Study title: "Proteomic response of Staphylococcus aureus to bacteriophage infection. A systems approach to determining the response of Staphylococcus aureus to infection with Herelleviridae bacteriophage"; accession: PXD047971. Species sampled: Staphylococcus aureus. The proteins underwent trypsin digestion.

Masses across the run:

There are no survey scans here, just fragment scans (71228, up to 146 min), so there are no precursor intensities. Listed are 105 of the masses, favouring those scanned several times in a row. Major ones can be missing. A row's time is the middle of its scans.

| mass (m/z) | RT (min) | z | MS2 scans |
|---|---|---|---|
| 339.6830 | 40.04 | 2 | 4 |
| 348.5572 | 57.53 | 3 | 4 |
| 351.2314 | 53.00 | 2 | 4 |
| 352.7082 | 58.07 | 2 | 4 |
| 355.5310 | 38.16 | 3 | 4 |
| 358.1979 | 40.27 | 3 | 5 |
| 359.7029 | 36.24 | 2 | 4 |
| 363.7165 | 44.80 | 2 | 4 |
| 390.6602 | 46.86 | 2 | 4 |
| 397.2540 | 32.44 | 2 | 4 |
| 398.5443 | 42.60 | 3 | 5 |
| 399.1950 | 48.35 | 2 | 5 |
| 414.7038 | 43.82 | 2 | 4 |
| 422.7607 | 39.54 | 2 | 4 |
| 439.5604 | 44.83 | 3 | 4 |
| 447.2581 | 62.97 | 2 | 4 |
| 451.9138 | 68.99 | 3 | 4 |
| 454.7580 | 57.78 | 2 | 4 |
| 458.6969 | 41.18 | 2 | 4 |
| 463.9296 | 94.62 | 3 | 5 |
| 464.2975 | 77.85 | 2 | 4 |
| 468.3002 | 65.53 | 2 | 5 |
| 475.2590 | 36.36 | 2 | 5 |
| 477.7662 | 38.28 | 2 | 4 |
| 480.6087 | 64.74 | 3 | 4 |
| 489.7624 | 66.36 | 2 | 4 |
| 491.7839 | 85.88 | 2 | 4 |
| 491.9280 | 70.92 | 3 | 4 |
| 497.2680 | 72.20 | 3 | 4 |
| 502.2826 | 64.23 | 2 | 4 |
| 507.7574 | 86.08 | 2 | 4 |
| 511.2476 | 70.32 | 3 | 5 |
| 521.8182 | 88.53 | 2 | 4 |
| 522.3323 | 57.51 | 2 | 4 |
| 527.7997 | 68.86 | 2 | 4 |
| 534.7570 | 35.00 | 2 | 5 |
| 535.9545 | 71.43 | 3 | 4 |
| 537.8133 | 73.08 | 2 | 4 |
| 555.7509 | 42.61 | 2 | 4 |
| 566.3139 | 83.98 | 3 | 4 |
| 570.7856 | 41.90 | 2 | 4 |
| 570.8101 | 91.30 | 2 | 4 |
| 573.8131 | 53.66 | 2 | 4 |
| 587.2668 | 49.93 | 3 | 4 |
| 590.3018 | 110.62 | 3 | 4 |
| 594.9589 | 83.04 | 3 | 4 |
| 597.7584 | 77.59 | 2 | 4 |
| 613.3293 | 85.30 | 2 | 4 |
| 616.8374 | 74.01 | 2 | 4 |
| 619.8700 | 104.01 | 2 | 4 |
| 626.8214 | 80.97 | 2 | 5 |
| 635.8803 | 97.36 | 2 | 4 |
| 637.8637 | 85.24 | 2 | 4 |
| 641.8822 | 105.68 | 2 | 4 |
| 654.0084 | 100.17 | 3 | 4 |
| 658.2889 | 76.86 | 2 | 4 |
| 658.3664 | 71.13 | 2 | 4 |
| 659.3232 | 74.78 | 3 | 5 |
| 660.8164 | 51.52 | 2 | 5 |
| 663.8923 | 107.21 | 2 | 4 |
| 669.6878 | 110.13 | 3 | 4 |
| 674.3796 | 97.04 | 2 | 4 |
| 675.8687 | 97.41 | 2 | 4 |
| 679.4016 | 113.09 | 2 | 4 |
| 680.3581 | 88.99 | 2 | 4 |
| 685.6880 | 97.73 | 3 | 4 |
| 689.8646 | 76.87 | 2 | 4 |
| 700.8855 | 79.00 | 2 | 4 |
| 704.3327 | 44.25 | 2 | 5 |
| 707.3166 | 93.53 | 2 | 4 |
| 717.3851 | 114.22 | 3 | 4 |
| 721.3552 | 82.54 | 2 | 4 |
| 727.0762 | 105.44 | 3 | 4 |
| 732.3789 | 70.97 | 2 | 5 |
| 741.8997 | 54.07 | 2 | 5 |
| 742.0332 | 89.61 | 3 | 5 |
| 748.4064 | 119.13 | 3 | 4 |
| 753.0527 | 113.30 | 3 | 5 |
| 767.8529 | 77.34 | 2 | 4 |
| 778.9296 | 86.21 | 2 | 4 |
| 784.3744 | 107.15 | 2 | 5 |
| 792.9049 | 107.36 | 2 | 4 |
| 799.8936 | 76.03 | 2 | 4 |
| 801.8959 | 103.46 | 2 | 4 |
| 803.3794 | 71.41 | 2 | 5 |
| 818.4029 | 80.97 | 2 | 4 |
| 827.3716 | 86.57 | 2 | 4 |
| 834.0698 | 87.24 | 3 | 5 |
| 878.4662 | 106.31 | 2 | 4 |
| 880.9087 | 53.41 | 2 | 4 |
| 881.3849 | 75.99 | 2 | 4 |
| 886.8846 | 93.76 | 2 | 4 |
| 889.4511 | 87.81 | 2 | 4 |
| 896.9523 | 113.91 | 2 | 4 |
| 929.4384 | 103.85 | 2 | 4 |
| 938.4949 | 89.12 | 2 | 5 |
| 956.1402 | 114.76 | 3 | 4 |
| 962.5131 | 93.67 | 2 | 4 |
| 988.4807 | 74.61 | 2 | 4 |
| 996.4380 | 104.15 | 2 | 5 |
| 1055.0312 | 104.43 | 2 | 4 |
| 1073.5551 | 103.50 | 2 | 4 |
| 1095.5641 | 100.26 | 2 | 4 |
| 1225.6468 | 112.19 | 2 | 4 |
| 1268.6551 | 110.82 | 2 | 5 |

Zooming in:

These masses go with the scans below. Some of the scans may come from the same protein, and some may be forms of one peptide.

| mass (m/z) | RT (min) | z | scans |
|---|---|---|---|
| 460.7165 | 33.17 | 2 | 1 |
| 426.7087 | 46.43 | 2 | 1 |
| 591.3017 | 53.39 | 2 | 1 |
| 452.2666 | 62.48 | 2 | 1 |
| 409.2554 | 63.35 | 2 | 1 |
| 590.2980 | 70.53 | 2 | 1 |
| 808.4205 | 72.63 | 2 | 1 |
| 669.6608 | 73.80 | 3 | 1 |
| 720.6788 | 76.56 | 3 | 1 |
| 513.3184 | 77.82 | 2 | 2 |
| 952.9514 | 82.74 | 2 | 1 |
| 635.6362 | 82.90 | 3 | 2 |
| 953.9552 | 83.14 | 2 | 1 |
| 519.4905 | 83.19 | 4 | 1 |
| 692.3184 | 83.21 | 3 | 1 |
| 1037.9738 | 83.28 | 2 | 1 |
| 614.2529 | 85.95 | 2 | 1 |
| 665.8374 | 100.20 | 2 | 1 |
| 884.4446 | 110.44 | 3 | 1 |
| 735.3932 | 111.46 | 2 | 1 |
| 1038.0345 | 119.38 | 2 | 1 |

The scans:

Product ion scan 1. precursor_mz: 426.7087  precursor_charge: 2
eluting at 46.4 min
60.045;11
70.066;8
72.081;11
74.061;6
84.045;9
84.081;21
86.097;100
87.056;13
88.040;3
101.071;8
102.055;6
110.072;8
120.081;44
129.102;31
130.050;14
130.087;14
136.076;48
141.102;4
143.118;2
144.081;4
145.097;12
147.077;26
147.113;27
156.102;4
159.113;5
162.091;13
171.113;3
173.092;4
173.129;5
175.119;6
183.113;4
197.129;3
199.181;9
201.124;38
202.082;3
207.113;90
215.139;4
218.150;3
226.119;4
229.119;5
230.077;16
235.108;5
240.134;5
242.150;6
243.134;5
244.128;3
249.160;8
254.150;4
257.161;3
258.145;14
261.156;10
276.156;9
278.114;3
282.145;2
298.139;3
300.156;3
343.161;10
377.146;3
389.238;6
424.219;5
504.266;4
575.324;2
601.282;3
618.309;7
Sequences that fit:
1. SFNDLEK (confidence 98%)
Peak annotations: 147.113 = y(1) | 276.156 = y(2) | 389.238 = y(3) | 504.266 = y(4) | 618.309 = y(5) | 235.108 = b(2) | 129.102 = y(1)-H2O | 130.087 = y(1)-NH3 | 258.145 = y(2)-H2O | 601.282 = y(5)-NH3 | 60.045 = a(1) | 207.113 = a(2) | 201.124 = int DL-CO | 202.082 = int ND-CO | 215.139 = int LE-CO | 229.119 = int DL | 230.077 = int ND | 243.134 = int LE | 343.161 = int NDL | 377.146 = int FND | 84.045 = imm(E-H2O) | 84.081 = imm(K-NH3) | 86.097 = imm(L/I) | 87.056 = imm(N) | 88.040 = imm(D) | 102.055 = imm(E) | 120.081 = imm(F)

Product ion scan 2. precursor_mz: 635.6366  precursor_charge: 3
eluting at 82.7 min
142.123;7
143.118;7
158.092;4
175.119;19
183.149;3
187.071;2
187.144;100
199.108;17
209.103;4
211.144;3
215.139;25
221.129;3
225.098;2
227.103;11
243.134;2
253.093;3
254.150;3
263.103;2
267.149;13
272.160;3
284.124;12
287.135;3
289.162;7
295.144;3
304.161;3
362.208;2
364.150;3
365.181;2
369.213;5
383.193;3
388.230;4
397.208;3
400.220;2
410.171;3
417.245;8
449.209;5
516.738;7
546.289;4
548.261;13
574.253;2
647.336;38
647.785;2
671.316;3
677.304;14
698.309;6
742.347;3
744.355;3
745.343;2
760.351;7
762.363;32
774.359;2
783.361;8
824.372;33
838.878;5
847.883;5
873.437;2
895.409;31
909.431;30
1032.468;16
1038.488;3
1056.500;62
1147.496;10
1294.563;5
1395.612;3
Sequences that fit:
1. IPEGLTFDHAFEC(+57.02)VGGR (confidence 99%)
Peak annotations: 175.119 = y(1) | 289.162 = y(3) | 388.230 = y(4) | 548.261 = y(5) | 677.304 = y(6) | 824.372 = y(7) | 895.409 = y(8) | 1032.468 = y(9) | 516.738 = y(9) 2+ | 1147.496 = y(10) | 574.253 = y(10) 2+ | 1294.563 = y(11) | 647.785 = y(11) 2+ | 1395.612 = y(12) | 698.309 = y(12) 2+ | 783.361 = y(14) 2+ | 847.883 = y(15) 2+ | 211.144 = b(2) | 397.208 = b(4) | 873.437 = b(8) | 158.092 = y(1)-NH3 | 774.359 = y(14)-H2O 2+ | 838.878 = y(15)-H2O 2+ | 183.149 = a(2) | 369.213 = a(4) | 254.150 = int GLT-H2O | 272.160 = int GLT | 284.124 = int PEG | 364.150 = int TFD
Probable co-eluting peptide: TIFFDTEIER (2+, m/z 635.82): 215.139 = b(2) | 304.161 = y(2) | 362.208 = b(3) | 417.245 = y(3) | 546.289 = y(4) | 647.336 = y(5) | 762.363 = y(6) | 909.431 = y(7) | 1056.500 = y(8)

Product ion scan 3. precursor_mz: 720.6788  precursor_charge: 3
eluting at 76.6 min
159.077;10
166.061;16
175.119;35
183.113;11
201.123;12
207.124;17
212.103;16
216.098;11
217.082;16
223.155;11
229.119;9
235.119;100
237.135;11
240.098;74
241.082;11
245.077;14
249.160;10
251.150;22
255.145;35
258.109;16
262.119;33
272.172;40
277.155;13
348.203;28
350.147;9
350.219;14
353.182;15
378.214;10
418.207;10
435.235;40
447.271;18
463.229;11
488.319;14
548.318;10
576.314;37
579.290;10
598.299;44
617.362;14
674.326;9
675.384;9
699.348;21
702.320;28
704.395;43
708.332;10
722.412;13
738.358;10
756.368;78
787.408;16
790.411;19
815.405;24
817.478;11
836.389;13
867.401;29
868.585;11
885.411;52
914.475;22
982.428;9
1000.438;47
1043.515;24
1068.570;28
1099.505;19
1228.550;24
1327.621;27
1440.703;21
Sequences that fit:
1. EQLDPHLVEVDEGTYYPR (confidence 99%)
Peak annotations: 175.119 = y(1) | 272.172 = y(2) | 435.235 = y(3) | 598.299 = y(4) | 699.348 = y(5) | 756.368 = y(6) | 885.411 = y(7) | 1000.438 = y(8) | 1099.505 = y(9) | 1228.550 = y(10) | 1327.621 = y(11) | 1440.703 = y(12) | 258.109 = b(2) | 255.145 = y(2)-NH3 | 418.207 = y(3)-NH3 | 738.358 = y(6)-H2O | 867.401 = y(7)-H2O | 982.428 = y(8)-H2O | 240.098 = b(2)-H2O | 241.082 = b(2)-NH3 | 353.182 = b(3)-H2O | 702.320 = b(6)-H2O | 815.405 = b(7)-H2O | 914.475 = b(8)-H2O | 1043.515 = b(9)-H2O | 159.077 = int GT | 201.123 = int LD-CO | 207.124 = int PH-CO | 217.082 = int DE-CO | 223.155 = int HL-CO | 229.119 = int LD | 235.119 = int PH | 245.077 = int DE | 251.150 = int HL | 348.203 = int PHL | 350.147 = int DPH | 350.219 = int HLV | 447.271 = int PHLV | 463.229 = int LDPH | 576.314 = int PHLVE | 675.384 = int PHLVEV

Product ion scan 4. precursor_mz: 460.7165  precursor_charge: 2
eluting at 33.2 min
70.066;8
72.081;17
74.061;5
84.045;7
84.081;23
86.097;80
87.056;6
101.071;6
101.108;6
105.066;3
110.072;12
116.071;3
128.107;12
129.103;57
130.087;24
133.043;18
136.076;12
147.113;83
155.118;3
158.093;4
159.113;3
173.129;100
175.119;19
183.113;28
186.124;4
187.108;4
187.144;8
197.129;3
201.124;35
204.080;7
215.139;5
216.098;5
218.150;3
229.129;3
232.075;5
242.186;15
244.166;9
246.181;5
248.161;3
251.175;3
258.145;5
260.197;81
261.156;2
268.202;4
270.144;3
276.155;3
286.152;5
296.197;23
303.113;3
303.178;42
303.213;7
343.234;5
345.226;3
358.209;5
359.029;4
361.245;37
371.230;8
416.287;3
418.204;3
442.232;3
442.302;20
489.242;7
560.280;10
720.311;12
Sequences that fit:
1. SIC(+57.02)AADQR (confidence 99%)
Peak annotations: 175.119 = y(1) | 303.178 = y(2) | 418.204 = y(3) | 489.242 = y(4) | 560.280 = y(5) | 720.311 = y(6) | 201.124 = b(2) | 158.093 = y(1)-NH3 | 286.152 = y(2)-NH3 | 183.113 = b(2)-H2O | 173.129 = a(2) | 303.113 = int C(+57.02)AA | 84.045 = imm(Q-NH3) | 86.097 = imm(L/I) | 101.071 = imm(Q) | 133.043 = imm(C(cam))

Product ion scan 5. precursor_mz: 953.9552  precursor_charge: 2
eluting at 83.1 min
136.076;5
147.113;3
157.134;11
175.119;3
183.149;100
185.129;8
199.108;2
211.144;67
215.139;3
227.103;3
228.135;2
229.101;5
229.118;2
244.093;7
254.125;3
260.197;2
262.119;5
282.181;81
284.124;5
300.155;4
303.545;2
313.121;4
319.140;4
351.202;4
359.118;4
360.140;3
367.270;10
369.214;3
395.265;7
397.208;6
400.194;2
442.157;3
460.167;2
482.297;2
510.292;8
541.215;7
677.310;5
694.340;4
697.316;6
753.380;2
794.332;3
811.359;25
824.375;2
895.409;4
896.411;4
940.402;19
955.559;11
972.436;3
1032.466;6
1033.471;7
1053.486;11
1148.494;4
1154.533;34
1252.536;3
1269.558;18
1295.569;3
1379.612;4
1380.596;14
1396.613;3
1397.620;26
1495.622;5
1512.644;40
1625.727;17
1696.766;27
Sequences that fit:
1. IPEGLTFDHAFEC(+57.02)VGGR at M+2 (confidence 99%)
Peak annotations: 175.119 = y(1) | 677.310 = y(6) | 824.375 = y(7) | 895.409 = y(8) | 1032.466 = y(9) | 896.411 = y(16) 2+ | 211.144 = b(2) | 397.208 = b(4) | 510.292 = b(5) | 183.149 = a(2) | 369.214 = a(4) | 482.297 = a(5) | 284.124 = int PEG | 300.155 = int EGL | 1033.471 = y(9) iso1

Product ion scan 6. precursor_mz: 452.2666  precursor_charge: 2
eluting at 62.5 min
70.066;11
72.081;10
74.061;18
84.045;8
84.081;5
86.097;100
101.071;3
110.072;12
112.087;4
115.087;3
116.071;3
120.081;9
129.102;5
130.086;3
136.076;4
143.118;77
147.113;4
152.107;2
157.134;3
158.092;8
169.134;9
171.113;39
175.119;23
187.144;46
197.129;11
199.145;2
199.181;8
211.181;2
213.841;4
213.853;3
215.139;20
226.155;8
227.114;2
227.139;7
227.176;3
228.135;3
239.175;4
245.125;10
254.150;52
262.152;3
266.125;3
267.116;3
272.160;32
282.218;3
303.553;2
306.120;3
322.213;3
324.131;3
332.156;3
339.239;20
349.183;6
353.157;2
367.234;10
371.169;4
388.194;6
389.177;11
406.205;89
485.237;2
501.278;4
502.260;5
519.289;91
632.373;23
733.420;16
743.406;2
Sequences that fit:
1. GLTLIGSSR (confidence 99%)
Peak annotations: 175.119 = y(1) | 262.152 = y(2) | 349.183 = y(3) | 406.205 = y(4) | 519.289 = y(5) | 632.373 = y(6) | 733.420 = y(7) | 171.113 = b(2) | 272.160 = b(3) | 158.092 = y(1)-NH3 | 245.125 = y(2)-NH3 | 332.156 = y(3)-NH3 | 388.194 = y(4)-H2O | 389.177 = y(4)-NH3 | 501.278 = y(5)-H2O | 502.260 = y(5)-NH3 | 254.150 = b(3)-H2O | 367.234 = b(4)-H2O | 143.118 = a(2) | 187.144 = int LT-CO | 197.129 = int LT-H2O | 199.181 = int LI-CO | 215.139 = int LT | 227.176 = int LI | 74.061 = imm(T) | 86.097 = imm(L/I) | 112.087 = imm(R-NH3)

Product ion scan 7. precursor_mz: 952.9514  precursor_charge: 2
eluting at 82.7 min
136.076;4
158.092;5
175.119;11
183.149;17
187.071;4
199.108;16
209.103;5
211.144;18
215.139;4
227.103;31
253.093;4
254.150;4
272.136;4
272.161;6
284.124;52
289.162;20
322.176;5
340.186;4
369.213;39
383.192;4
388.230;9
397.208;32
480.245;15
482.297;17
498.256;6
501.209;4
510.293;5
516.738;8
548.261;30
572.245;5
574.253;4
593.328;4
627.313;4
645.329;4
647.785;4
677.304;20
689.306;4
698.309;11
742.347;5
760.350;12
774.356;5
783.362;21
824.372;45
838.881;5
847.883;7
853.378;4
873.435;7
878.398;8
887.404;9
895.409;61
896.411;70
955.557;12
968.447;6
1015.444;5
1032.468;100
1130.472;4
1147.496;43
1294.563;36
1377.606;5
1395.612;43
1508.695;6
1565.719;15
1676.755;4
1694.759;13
The same neutral mass as scan 2, in a different charge state and at about the same time. Shared peaks include that scan's y(10), y(10) 2+, y(11), y(11) 2+, y(12), y(12) 2+, y(14) 2+ and y(15) 2+.
Sequences that fit:
1. IPEGLTFDHAFEC(+57.02)VGGR (confidence 99%)
Peak annotations: 175.119 = y(1) | 289.162 = y(3) | 388.230 = y(4) | 548.261 = y(5) | 677.304 = y(6) | 824.372 = y(7) | 895.409 = y(8) | 1032.468 = y(9) | 516.738 = y(9) 2+ | 1147.496 = y(10) | 574.253 = y(10) 2+ | 1294.563 = y(11) | 647.785 = y(11) 2+ | 1395.612 = y(12) | 698.309 = y(12) 2+ | 1508.695 = y(13) | 1565.719 = y(14) | 783.362 = y(14) 2+ | 1694.759 = y(15) | 847.883 = y(15) 2+ | 896.411 = y(16) 2+ | 211.144 = b(2) | 340.186 = b(3) | 397.208 = b(4) | 510.293 = b(5) | 873.435 = b(8) | 158.092 = y(1)-NH3 | 272.136 = y(3)-NH3 | 1015.444 = y(9)-NH3 | 1130.472 = y(10)-NH3 | 1377.606 = y(12)-H2O | 689.306 = y(12)-H2O 2+ | 774.356 = y(14)-H2O 2+ | 1676.755 = y(15)-H2O | 838.881 = y(15)-H2O 2+ | 887.404 = y(16)-H2O 2+ | 322.176 = b(3)-H2O | 593.328 = b(6)-H2O | 183.149 = a(2) | 369.213 = a(4) | 482.297 = a(5) | 187.071 = int EG | 199.108 = int PE-CO | 209.103 = int HA | 215.139 = int LT | 227.103 = int PE | 253.093 = int DH | 254.150 = int GLT-H2O | 272.161 = int GLT | 284.124 = int PEG | 498.256 = int PEGLT | 501.209 = int TFDH | 645.329 = int PEGLTF

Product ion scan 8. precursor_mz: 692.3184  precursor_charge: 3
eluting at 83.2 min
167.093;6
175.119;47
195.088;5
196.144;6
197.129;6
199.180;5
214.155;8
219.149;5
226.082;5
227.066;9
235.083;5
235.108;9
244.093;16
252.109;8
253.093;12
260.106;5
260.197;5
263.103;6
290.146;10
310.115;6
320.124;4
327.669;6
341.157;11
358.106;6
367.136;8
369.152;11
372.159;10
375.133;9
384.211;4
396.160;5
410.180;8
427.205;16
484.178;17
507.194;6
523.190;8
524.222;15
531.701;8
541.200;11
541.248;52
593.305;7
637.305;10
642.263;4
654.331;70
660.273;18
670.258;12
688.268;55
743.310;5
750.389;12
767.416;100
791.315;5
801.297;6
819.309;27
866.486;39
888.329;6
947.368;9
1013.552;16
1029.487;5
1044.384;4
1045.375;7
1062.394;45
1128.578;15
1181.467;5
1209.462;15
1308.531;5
Sequences that fit:
1. SSGHDGFMQDFVLLNHDR (confidence 99%)
Peak annotations: 175.119 = y(1) | 290.146 = y(2) | 427.205 = y(3) | 541.248 = y(4) | 654.331 = y(5) | 327.669 = y(5) 2+ | 767.416 = y(6) | 384.211 = y(6) 2+ | 866.486 = y(7) | 1013.552 = y(8) | 1128.578 = y(9) | 369.152 = b(4) | 484.178 = b(5) | 541.200 = b(6) | 688.268 = b(7) | 819.309 = b(8) | 947.368 = b(9) | 1062.394 = b(10) | 531.701 = b(10) 2+ | 1209.462 = b(11) | 1308.531 = b(12) | 410.180 = y(3)-NH3 | 524.222 = y(4)-NH3 | 637.305 = y(5)-NH3 | 750.389 = y(6)-NH3 | 523.190 = b(6)-H2O | 670.258 = b(7)-H2O | 801.297 = b(8)-H2O | 1044.384 = b(10)-H2O | 1045.375 = b(10)-NH3 | 341.157 = a(4) | 660.273 = a(7) | 791.315 = a(8) | 1181.467 = a(11) | 167.093 = int GH-CO | 195.088 = int GH | 235.108 = int DF-CO | 244.093 = int QD | 252.109 = int NH | 253.093 = int HD | 260.106 = int MQ | 263.103 = int DF | 310.115 = int GHD | 320.124 = int DGF | 367.136 = int NHD | 375.133 = int MQD

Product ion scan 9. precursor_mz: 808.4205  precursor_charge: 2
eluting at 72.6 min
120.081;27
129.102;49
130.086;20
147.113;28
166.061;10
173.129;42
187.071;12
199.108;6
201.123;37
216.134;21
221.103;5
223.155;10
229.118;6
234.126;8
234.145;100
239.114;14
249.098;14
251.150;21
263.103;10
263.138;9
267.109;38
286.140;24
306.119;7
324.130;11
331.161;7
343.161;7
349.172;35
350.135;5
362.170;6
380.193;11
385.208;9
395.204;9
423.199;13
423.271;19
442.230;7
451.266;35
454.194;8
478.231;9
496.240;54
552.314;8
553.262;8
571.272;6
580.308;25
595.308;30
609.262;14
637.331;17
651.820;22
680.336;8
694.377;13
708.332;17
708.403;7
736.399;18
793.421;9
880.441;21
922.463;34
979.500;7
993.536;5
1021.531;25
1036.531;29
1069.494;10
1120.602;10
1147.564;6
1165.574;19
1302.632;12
Sequences that fit:
1. SLVHEAVGEVVFDSK (confidence 99%)
Peak annotations: 147.113 = y(1) | 234.145 = y(2) | 349.172 = y(3) | 496.240 = y(4) | 595.308 = y(5) | 694.377 = y(6) | 880.441 = y(8) | 201.123 = b(2) | 637.331 = b(6) | 736.399 = b(7) | 793.421 = b(8) | 922.463 = b(9) | 1021.531 = b(10) | 1120.602 = b(11) | 129.102 = y(1)-H2O | 130.086 = y(1)-NH3 | 216.134 = y(2)-H2O | 331.161 = y(3)-H2O | 478.231 = y(4)-H2O | 173.129 = a(2) | 708.403 = a(7) | 993.536 = a(10) | 187.071 = int GE | 229.118 = int EV | 239.114 = int HE-CO | 249.098 = int HE-H2O | 263.103 = int FD | 267.109 = int HE | 286.140 = int VGE | 350.135 = int FDS | 362.170 = int VFD | 385.208 = int VGEV | 120.081 = imm(F)

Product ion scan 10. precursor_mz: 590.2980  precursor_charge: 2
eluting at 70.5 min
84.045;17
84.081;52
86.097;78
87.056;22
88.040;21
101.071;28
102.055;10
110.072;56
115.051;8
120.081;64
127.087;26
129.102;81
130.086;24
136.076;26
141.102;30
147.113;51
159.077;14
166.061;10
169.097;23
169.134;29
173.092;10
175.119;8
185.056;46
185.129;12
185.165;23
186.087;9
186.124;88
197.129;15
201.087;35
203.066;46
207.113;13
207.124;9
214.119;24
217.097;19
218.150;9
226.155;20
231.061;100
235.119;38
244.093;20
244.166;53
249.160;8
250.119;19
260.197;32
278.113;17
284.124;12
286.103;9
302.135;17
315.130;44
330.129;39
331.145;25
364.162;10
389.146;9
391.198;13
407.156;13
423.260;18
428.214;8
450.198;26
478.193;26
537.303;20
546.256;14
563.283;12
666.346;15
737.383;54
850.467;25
Sequences that fit:
1. DDVIAENYLK (confidence 99%)
Peak annotations: 147.113 = y(1) | 260.197 = y(2) | 423.260 = y(3) | 537.303 = y(4) | 666.346 = y(5) | 737.383 = y(6) | 850.467 = y(7) | 231.061 = b(2) | 330.129 = b(3) | 129.102 = y(1)-H2O | 130.086 = y(1)-NH3 | 88.040 = a(1) | 203.066 = a(2) | 302.135 = a(3) | 315.130 = int AEN | 389.146 = int ENY-H2O | 391.198 = int NYL | 407.156 = int ENY | 428.214 = int IAEN | 478.193 = int AENY | 84.045 = imm(E-H2O) | 84.081 = imm(K-NH3) | 86.097 = imm(L/I) | 87.056 = imm(N) | 102.055 = imm(E) | 136.076 = imm(Y)

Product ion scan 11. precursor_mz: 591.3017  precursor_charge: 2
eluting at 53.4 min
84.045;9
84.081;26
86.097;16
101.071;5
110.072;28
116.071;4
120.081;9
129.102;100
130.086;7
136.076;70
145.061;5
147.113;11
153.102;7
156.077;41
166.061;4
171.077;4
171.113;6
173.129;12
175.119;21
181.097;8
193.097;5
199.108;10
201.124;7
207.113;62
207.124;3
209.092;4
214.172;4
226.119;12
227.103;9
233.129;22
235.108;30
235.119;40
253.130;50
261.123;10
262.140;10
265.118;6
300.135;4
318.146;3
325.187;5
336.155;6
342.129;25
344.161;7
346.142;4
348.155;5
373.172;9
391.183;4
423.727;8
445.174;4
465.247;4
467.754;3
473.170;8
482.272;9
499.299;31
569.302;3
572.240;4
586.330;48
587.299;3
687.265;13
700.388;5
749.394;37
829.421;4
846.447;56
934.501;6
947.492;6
Sequences that fit:
1. AYTPYSPQVR (confidence 99%)
Peak annotations: 175.119 = y(1) | 499.299 = y(4) | 586.330 = y(5) | 749.394 = y(6) | 846.447 = y(7) | 423.727 = y(7) 2+ | 947.492 = y(8) | 235.108 = b(2) | 336.155 = b(3) | 482.272 = y(4)-NH3 | 569.302 = y(5)-NH3 | 829.421 = y(7)-NH3 | 465.247 = y(8)-H2O 2+ | 318.146 = b(3)-H2O | 207.113 = a(2) | 325.187 = int PQV | 348.155 = int PYS | 84.045 = imm(Q-NH3) | 101.071 = imm(Q) | 136.076 = imm(Y)

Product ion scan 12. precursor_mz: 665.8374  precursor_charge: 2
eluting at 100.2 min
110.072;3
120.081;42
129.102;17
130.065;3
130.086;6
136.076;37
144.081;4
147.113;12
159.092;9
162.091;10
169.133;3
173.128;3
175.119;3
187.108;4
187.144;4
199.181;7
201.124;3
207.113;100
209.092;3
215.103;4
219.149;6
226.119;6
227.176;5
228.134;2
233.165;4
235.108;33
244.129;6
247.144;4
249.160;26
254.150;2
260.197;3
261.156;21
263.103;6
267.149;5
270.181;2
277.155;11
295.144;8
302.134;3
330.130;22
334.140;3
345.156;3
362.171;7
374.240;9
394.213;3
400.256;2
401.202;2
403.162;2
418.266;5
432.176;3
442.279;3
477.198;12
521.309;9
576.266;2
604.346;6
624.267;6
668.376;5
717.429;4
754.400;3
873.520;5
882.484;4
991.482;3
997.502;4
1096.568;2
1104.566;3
Sequences that fit:
1. SFVDDVFFINK (confidence 99%)
Peak annotations: 147.113 = y(1) | 261.156 = y(2) | 374.240 = y(3) | 521.309 = y(4) | 668.376 = y(5) | 997.502 = y(8) | 1096.568 = y(9) | 235.108 = b(2) | 129.102 = y(1)-H2O | 130.086 = y(1)-NH3 | 244.129 = y(2)-NH3 | 207.113 = a(2) | 187.108 = int VD-CO | 215.103 = int VD | 219.149 = int FV-CO | 228.134 = int IN | 247.144 = int FV | 267.149 = int FF-CO | 295.144 = int FF | 330.130 = int VDD | 362.171 = int FVD | 394.213 = int VFF | 477.198 = int FVDD | 120.081 = imm(F)

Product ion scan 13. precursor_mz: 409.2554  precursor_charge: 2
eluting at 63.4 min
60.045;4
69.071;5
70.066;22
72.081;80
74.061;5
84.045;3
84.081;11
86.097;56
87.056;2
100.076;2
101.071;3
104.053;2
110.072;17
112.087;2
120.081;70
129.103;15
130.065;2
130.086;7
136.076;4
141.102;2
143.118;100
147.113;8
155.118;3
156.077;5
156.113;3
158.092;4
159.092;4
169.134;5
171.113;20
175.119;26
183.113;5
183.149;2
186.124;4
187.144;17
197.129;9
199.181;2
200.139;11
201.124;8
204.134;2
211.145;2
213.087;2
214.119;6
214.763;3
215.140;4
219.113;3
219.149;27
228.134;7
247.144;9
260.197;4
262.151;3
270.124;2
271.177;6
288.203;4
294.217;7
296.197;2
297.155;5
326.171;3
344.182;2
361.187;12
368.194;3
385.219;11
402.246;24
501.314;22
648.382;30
Sequences that fit:
1. TLETLIK (confidence 85%)
Peak annotations: 147.113 = y(1) | 260.197 = y(2) | 215.140 = b(2) | 344.182 = b(3) | 129.103 = y(1)-H2O | 130.086 = y(1)-NH3 | 197.129 = b(2)-H2O | 326.171 = b(3)-H2O | 74.061 = a(1) | 187.144 = a(2) | 84.045 = imm(E-H2O) | 84.081 = imm(K-NH3) | 86.097 = imm(L/I)

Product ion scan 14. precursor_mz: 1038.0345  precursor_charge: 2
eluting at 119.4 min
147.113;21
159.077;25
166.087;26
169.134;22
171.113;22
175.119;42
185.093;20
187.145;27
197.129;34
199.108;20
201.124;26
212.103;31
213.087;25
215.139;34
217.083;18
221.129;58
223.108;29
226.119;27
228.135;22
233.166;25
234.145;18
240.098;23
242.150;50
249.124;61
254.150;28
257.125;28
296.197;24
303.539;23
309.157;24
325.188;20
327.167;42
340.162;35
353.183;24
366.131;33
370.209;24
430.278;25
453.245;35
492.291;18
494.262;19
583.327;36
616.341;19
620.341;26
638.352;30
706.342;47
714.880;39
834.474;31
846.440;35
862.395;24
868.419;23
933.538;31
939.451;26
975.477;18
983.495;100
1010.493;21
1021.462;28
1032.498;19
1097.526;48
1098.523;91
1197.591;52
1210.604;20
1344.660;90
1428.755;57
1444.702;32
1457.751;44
Sequences that fit:
1. TFIQQLFVDGYFGEAALR (confidence 99%)
Peak annotations: 175.119 = y(1) | 430.278 = y(4) | 616.341 = y(6) | 983.495 = y(9) | 1098.523 = y(10) | 1197.591 = y(11) | 1344.660 = y(12) | 1457.751 = y(13) | 249.124 = b(2) | 221.129 = a(2) | 370.209 = int IQQ

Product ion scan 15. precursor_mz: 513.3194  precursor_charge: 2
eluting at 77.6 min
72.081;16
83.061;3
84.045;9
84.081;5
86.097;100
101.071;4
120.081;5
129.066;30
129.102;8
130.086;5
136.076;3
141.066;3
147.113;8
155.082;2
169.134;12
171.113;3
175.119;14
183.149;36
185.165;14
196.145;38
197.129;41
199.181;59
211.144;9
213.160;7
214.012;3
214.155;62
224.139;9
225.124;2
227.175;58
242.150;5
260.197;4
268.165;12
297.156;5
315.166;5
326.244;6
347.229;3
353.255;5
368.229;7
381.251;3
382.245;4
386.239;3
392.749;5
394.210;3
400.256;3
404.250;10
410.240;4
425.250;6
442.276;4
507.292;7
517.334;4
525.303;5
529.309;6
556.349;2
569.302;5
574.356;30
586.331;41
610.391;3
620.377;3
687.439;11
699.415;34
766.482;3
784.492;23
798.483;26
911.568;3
Sequences that fit:
1. QIPIGLGSIK (confidence 99%)
Peak annotations: 147.113 = y(1) | 260.197 = y(2) | 347.229 = y(3) | 404.250 = y(4) | 517.334 = y(5) | 574.356 = y(6) | 687.439 = y(7) | 784.492 = y(8) | 392.749 = y(8) 2+ | 242.150 = b(2) | 129.102 = y(1)-H2O | 130.086 = y(1)-NH3 | 386.239 = y(4)-H2O | 556.349 = y(6)-H2O | 766.482 = y(8)-H2O | 224.139 = b(2)-H2O | 225.124 = b(2)-NH3 | 101.071 = a(1) | 214.155 = a(2) | 268.165 = int PIG | 315.166 = int GLGS | 381.251 = int IPIG | 525.303 = int PIGLGS | 84.045 = imm(Q-NH3) | 84.081 = imm(K-NH3) | 86.097 = imm(L/I)

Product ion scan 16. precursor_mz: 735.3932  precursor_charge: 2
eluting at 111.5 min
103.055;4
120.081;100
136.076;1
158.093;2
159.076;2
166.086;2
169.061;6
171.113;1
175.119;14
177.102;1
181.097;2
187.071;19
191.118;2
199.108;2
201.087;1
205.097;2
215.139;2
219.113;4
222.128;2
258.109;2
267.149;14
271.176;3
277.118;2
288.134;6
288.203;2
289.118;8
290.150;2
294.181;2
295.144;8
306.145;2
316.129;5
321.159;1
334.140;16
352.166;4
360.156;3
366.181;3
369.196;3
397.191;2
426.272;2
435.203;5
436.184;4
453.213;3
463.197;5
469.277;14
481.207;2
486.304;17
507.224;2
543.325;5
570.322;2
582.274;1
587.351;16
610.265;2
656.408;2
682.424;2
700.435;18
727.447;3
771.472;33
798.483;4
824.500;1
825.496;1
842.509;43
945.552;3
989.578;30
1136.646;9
Sequences that fit:
1. EGFFFAALTPTLR (confidence 99%)
Peak annotations: 175.119 = y(1) | 288.203 = y(2) | 486.304 = y(4) | 587.351 = y(5) | 700.435 = y(6) | 771.472 = y(7) | 842.509 = y(8) | 989.578 = y(9) | 1136.646 = y(10) | 187.071 = b(2) | 334.140 = b(3) | 481.207 = b(4) | 158.093 = y(1)-NH3 | 271.176 = y(2)-NH3 | 469.277 = y(4)-NH3 | 570.322 = y(5)-NH3 | 682.424 = y(6)-H2O | 824.500 = y(8)-H2O | 169.061 = b(2)-H2O | 316.129 = b(3)-H2O | 463.197 = b(4)-H2O | 610.265 = b(5)-H2O | 159.076 = a(2) | 306.145 = a(3) | 453.213 = a(4) | 171.113 = int TP-CO | 177.102 = int GF-CO | 181.097 = int TP-H2O | 191.118 = int FA-CO | 199.108 = int TP | 205.097 = int GF | 215.139 = int LT | 219.113 = int FA | 267.149 = int FF-CO | 290.150 = int FAA | 295.144 = int FF | 352.166 = int GFF | 366.181 = int FFA | 120.081 = imm(F) | 825.496 = y(8)-H2O iso1

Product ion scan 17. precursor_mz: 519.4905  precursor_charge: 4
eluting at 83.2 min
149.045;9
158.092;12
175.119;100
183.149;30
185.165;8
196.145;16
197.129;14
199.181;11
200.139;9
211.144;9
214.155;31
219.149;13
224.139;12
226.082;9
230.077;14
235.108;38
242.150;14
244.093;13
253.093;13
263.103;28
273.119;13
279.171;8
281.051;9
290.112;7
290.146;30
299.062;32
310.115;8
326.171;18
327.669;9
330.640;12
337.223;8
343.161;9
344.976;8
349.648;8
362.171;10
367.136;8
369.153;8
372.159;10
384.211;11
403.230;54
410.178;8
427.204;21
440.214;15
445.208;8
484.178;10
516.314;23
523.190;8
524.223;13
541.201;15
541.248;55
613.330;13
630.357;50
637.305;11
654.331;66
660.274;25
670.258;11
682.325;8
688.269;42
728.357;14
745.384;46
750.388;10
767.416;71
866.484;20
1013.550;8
The same neutral mass as scan 8, at another charge and at about the same time. The peaks in common include that scan's y(3), y(4), y(5), y(5) 2+, y(6), y(6) 2+, y(7) and y(8).
Sequences that fit:
1. SSGHDGFMQDFVLLNHDR (confidence 99%)
Peak annotations: 175.119 = y(1) | 290.146 = y(2) | 427.204 = y(3) | 541.248 = y(4) | 654.331 = y(5) | 327.669 = y(5) 2+ | 767.416 = y(6) | 384.211 = y(6) 2+ | 866.484 = y(7) | 1013.550 = y(8) | 369.153 = b(4) | 484.178 = b(5) | 541.201 = b(6) | 688.269 = b(7) | 158.092 = y(1)-NH3 | 273.119 = y(2)-NH3 | 410.178 = y(3)-NH3 | 524.223 = y(4)-NH3 | 637.305 = y(5)-NH3 | 750.388 = y(6)-NH3 | 523.190 = b(6)-H2O | 670.258 = b(7)-H2O | 660.274 = a(7) | 235.108 = int DF-CO | 244.093 = int QD | 253.093 = int HD | 263.103 = int DF | 310.115 = int GHD | 362.171 = int DFV | 367.136 = int NHD

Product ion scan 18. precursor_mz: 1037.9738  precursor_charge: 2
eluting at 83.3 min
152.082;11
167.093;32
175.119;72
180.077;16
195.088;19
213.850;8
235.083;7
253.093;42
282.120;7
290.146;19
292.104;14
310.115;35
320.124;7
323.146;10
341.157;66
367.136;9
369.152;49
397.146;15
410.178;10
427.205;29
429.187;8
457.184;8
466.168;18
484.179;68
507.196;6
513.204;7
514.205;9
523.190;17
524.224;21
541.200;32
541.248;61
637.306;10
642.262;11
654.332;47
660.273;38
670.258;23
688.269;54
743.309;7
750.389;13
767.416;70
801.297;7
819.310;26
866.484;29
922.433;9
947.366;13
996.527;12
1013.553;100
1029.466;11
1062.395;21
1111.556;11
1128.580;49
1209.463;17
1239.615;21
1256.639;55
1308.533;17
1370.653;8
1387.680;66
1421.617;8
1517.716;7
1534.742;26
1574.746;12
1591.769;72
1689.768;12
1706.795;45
The same neutral mass as scan 17, in a different charge state and at about the same time. The peaks in common include scan 17's y(1), y(2), y(3), y(4), y(5), y(6), y(7) and y(8).
Sequences that fit:
1. SSGHDGFMQDFVLLNHDR (confidence 99%)
Peak annotations: 175.119 = y(1) | 290.146 = y(2) | 427.205 = y(3) | 541.248 = y(4) | 654.332 = y(5) | 767.416 = y(6) | 866.484 = y(7) | 1013.553 = y(8) | 1128.580 = y(9) | 1256.639 = y(10) | 1387.680 = y(11) | 1534.742 = y(12) | 1591.769 = y(13) | 1706.795 = y(14) | 922.433 = y(15) 2+ | 369.152 = b(4) | 484.179 = b(5) | 541.200 = b(6) | 688.269 = b(7) | 819.310 = b(8) | 947.366 = b(9) | 1062.395 = b(10) | 1209.463 = b(11) | 1308.533 = b(12) | 1421.617 = b(13) | 410.178 = y(3)-NH3 | 524.224 = y(4)-NH3 | 637.306 = y(5)-NH3 | 750.389 = y(6)-NH3 | 996.527 = y(8)-NH3 | 1111.556 = y(9)-NH3 | 1239.615 = y(10)-NH3 | 1370.653 = y(11)-NH3 | 1517.716 = y(12)-NH3 | 1574.746 = y(13)-NH3 | 1689.768 = y(14)-NH3 | 466.168 = b(5)-H2O | 523.190 = b(6)-H2O | 670.258 = b(7)-H2O | 801.297 = b(8)-H2O | 341.157 = a(4) | 513.204 = a(6) | 660.273 = a(7) | 1029.466 = precursor-NH3 2+ | 167.093 = int GH-CO | 195.088 = int GH | 253.093 = int HD | 282.120 = int SGH | 310.115 = int GHD | 320.124 = int DGF | 367.136 = int NHD | 397.146 = int SGHD | 457.184 = int HDGF

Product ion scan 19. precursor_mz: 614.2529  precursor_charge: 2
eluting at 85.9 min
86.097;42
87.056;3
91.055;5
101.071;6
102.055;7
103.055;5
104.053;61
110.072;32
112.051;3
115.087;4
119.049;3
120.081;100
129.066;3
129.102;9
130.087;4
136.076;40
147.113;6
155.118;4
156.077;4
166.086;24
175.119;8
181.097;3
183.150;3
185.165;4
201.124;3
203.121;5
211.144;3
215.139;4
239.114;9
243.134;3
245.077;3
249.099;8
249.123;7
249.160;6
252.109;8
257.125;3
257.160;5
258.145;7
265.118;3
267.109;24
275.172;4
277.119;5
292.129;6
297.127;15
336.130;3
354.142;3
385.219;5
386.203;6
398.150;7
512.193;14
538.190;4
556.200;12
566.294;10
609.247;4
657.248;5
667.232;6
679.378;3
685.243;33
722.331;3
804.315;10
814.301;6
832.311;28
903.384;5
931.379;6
Sequences that fit:
1. HESSDEFVMF (confidence 99%)
Peak annotations: 166.086 = y(1) | 297.127 = y(2) | 267.109 = b(2) | 354.142 = b(3) | 556.200 = b(5) | 685.243 = b(6) | 832.311 = b(7) | 931.379 = b(8) | 249.099 = b(2)-H2O | 336.130 = b(3)-H2O | 538.190 = b(5)-H2O | 667.232 = b(6)-H2O | 814.301 = b(7)-H2O | 239.114 = a(2) | 657.248 = a(6) | 804.315 = a(7) | 903.384 = a(8) | 245.077 = int DE | 249.123 = int EF-CO | 277.119 = int EF | 102.055 = imm(E) | 104.053 = imm(M) | 110.072 = imm(H) | 120.081 = imm(F)

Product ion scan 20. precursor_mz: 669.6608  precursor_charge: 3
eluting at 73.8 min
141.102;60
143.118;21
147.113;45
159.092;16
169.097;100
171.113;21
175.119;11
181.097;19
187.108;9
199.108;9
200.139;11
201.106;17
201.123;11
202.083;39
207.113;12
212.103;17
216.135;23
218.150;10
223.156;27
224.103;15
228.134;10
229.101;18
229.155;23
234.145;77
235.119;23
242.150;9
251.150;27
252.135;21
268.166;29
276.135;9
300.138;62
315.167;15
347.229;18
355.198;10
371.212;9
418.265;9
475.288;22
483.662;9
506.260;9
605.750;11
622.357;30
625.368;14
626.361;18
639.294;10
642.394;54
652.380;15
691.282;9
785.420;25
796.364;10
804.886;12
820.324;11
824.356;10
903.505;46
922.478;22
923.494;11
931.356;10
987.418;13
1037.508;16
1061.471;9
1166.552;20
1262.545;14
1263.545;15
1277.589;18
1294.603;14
Sequences that fit:
1. MPAVSNIQEDHYFGAISK (confidence 99%)
Peak annotations: 147.113 = y(1) | 234.145 = y(2) | 347.229 = y(3) | 418.265 = y(4) | 475.288 = y(5) | 622.357 = y(6) | 785.420 = y(7) | 922.478 = y(8) | 1037.508 = y(9) | 1166.552 = y(10) | 1294.603 = y(11) | 804.886 = y(14) 2+ | 229.101 = b(2) | 300.138 = b(3) | 216.135 = y(2)-H2O | 201.123 = y(4)-NH3 2+ | 1277.589 = y(11)-NH3 | 639.294 = y(11)-NH3 2+ | 201.106 = a(2) | 242.150 = int GAI | 268.166 = int PAV | 276.135 = int FGA | 315.167 = int SNI | 355.198 = int PAVS

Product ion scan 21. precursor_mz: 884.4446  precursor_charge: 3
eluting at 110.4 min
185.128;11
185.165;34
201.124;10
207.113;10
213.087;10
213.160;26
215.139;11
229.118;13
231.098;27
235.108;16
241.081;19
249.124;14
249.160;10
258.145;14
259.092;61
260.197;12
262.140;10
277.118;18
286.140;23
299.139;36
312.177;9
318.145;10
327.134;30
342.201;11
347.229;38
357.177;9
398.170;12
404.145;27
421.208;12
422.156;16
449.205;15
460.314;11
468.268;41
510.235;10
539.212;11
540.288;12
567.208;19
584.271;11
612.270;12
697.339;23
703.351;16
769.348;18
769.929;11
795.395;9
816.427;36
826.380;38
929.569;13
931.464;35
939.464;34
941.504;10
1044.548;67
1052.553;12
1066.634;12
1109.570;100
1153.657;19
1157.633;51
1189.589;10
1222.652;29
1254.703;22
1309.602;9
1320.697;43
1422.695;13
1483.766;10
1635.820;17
Sequences that fit:
1. EEYYAILDDGNLTSHLNELISLK at M+1 (confidence 99%)
Peak annotations: 260.197 = y(2) | 347.229 = y(3) | 460.314 = y(4) | 929.569 = y(8) | 1066.634 = y(9) | 1153.657 = y(10) | 1254.703 = y(11) | 769.929 = y(14) 2+ | 941.504 = y(17) 2+ | 259.092 = b(2) | 422.156 = b(3) | 769.348 = b(6) | 241.081 = b(2)-H2O | 404.145 = b(3)-H2O | 567.208 = b(4)-H2O | 231.098 = a(2) | 342.201 = int ILD | 357.177 = int LNE | 398.170 = int YYA

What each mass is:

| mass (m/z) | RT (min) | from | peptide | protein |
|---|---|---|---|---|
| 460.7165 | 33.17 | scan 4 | SIC(+57.02)AADQR | Ribulose-5-phosphate reductase (A0A0D1EYX3) |
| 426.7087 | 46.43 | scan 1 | SFNDLEK | Butyryl-CoA dehydrogenase (A0A0D6GIG3) |
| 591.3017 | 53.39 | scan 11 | AYTPYSPQVR | Butyryl-CoA dehydrogenase (A0A0D6GIG3) |
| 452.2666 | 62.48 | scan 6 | GLTLIGSSR | Ribulose-5-phosphate reductase (A0A0D1EYX3) |
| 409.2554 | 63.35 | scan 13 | TLETLIK | Butyryl-CoA dehydrogenase (A0A0D6GIG3) |
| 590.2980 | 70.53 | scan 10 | DDVIAENYLK | Ribulose-5-phosphate reductase (A0A0D1EYX3) |
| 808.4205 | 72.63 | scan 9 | SLVHEAVGEVVFDSK | a variant or close relative of Ribulose-5-phosphate reductase (A0A0D1EYX3) |
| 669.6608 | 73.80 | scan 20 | MPAVSNIQEDHYFGAISK | Butyryl-CoA dehydrogenase (A0A0D6GIG3) |
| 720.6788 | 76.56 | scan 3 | EQLDPHLVEVDEGTYYPR | Butyryl-CoA dehydrogenase (A0A0D6GIG3) |
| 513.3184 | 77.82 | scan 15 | QIPIGLGSIK | Butyryl-CoA dehydrogenase (A0A0D6GIG3) |
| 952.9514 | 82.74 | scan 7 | IPEGLTFDHAFEC(+57.02)VGGR | Ribulose-5-phosphate reductase (A0A0D1EYX3) |
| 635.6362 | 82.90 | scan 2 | IPEGLTFDHAFEC(+57.02)VGGR | Ribulose-5-phosphate reductase (A0A0D1EYX3) |
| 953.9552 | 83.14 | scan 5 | IPEGLTFDHAFEC(+57.02)VGGR at M+2 | Ribulose-5-phosphate reductase (A0A0D1EYX3) |
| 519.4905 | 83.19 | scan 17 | SSGHDGFMQDFVLLNHDR | Ribulose-5-phosphate reductase (A0A0D1EYX3) |
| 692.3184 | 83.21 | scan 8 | SSGHDGFMQDFVLLNHDR | Ribulose-5-phosphate reductase (A0A0D1EYX3) |
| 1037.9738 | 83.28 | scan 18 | SSGHDGFMQDFVLLNHDR | Ribulose-5-phosphate reductase (A0A0D1EYX3) |
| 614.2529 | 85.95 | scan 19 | HESSDEFVMF | Butyryl-CoA dehydrogenase (A0A0D6GIG3) |
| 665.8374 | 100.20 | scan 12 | SFVDDVFFINK | Ribulose-5-phosphate reductase (A0A0D1EYX3) |
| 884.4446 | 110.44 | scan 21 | EEYYAILDDGNLTSHLNELISLK at M+1 | Butyryl-CoA dehydrogenase (A0A0D6GIG3) |
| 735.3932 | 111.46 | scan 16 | EGFFFAALTPTLR | Butyryl-CoA dehydrogenase (A0A0D6GIG3) |
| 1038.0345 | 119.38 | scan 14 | TFIQQLFVDGYFGEAALR | Butyryl-CoA dehydrogenase (A0A0D6GIG3) |

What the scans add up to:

- Scans 1, 3, 11, 13, 14, 15, 16, 19, 20 and 21: 10 peptides of Butyryl-CoA dehydrogenase (ACR79_06540, A0A0D6GIG3). These scans cover residues 3-45, 108-114, 132-159, 219-228, 264-286, 308-317 and 321-333 of its 344 residues.
- Scans 2, 4, 5, 6, 7, 8, 9, 10, 12, 17 and 18: 7 peptides of Ribulose-5-phosphate reductase (gutB_5, A0A0D1EYX3) or of its close relatives.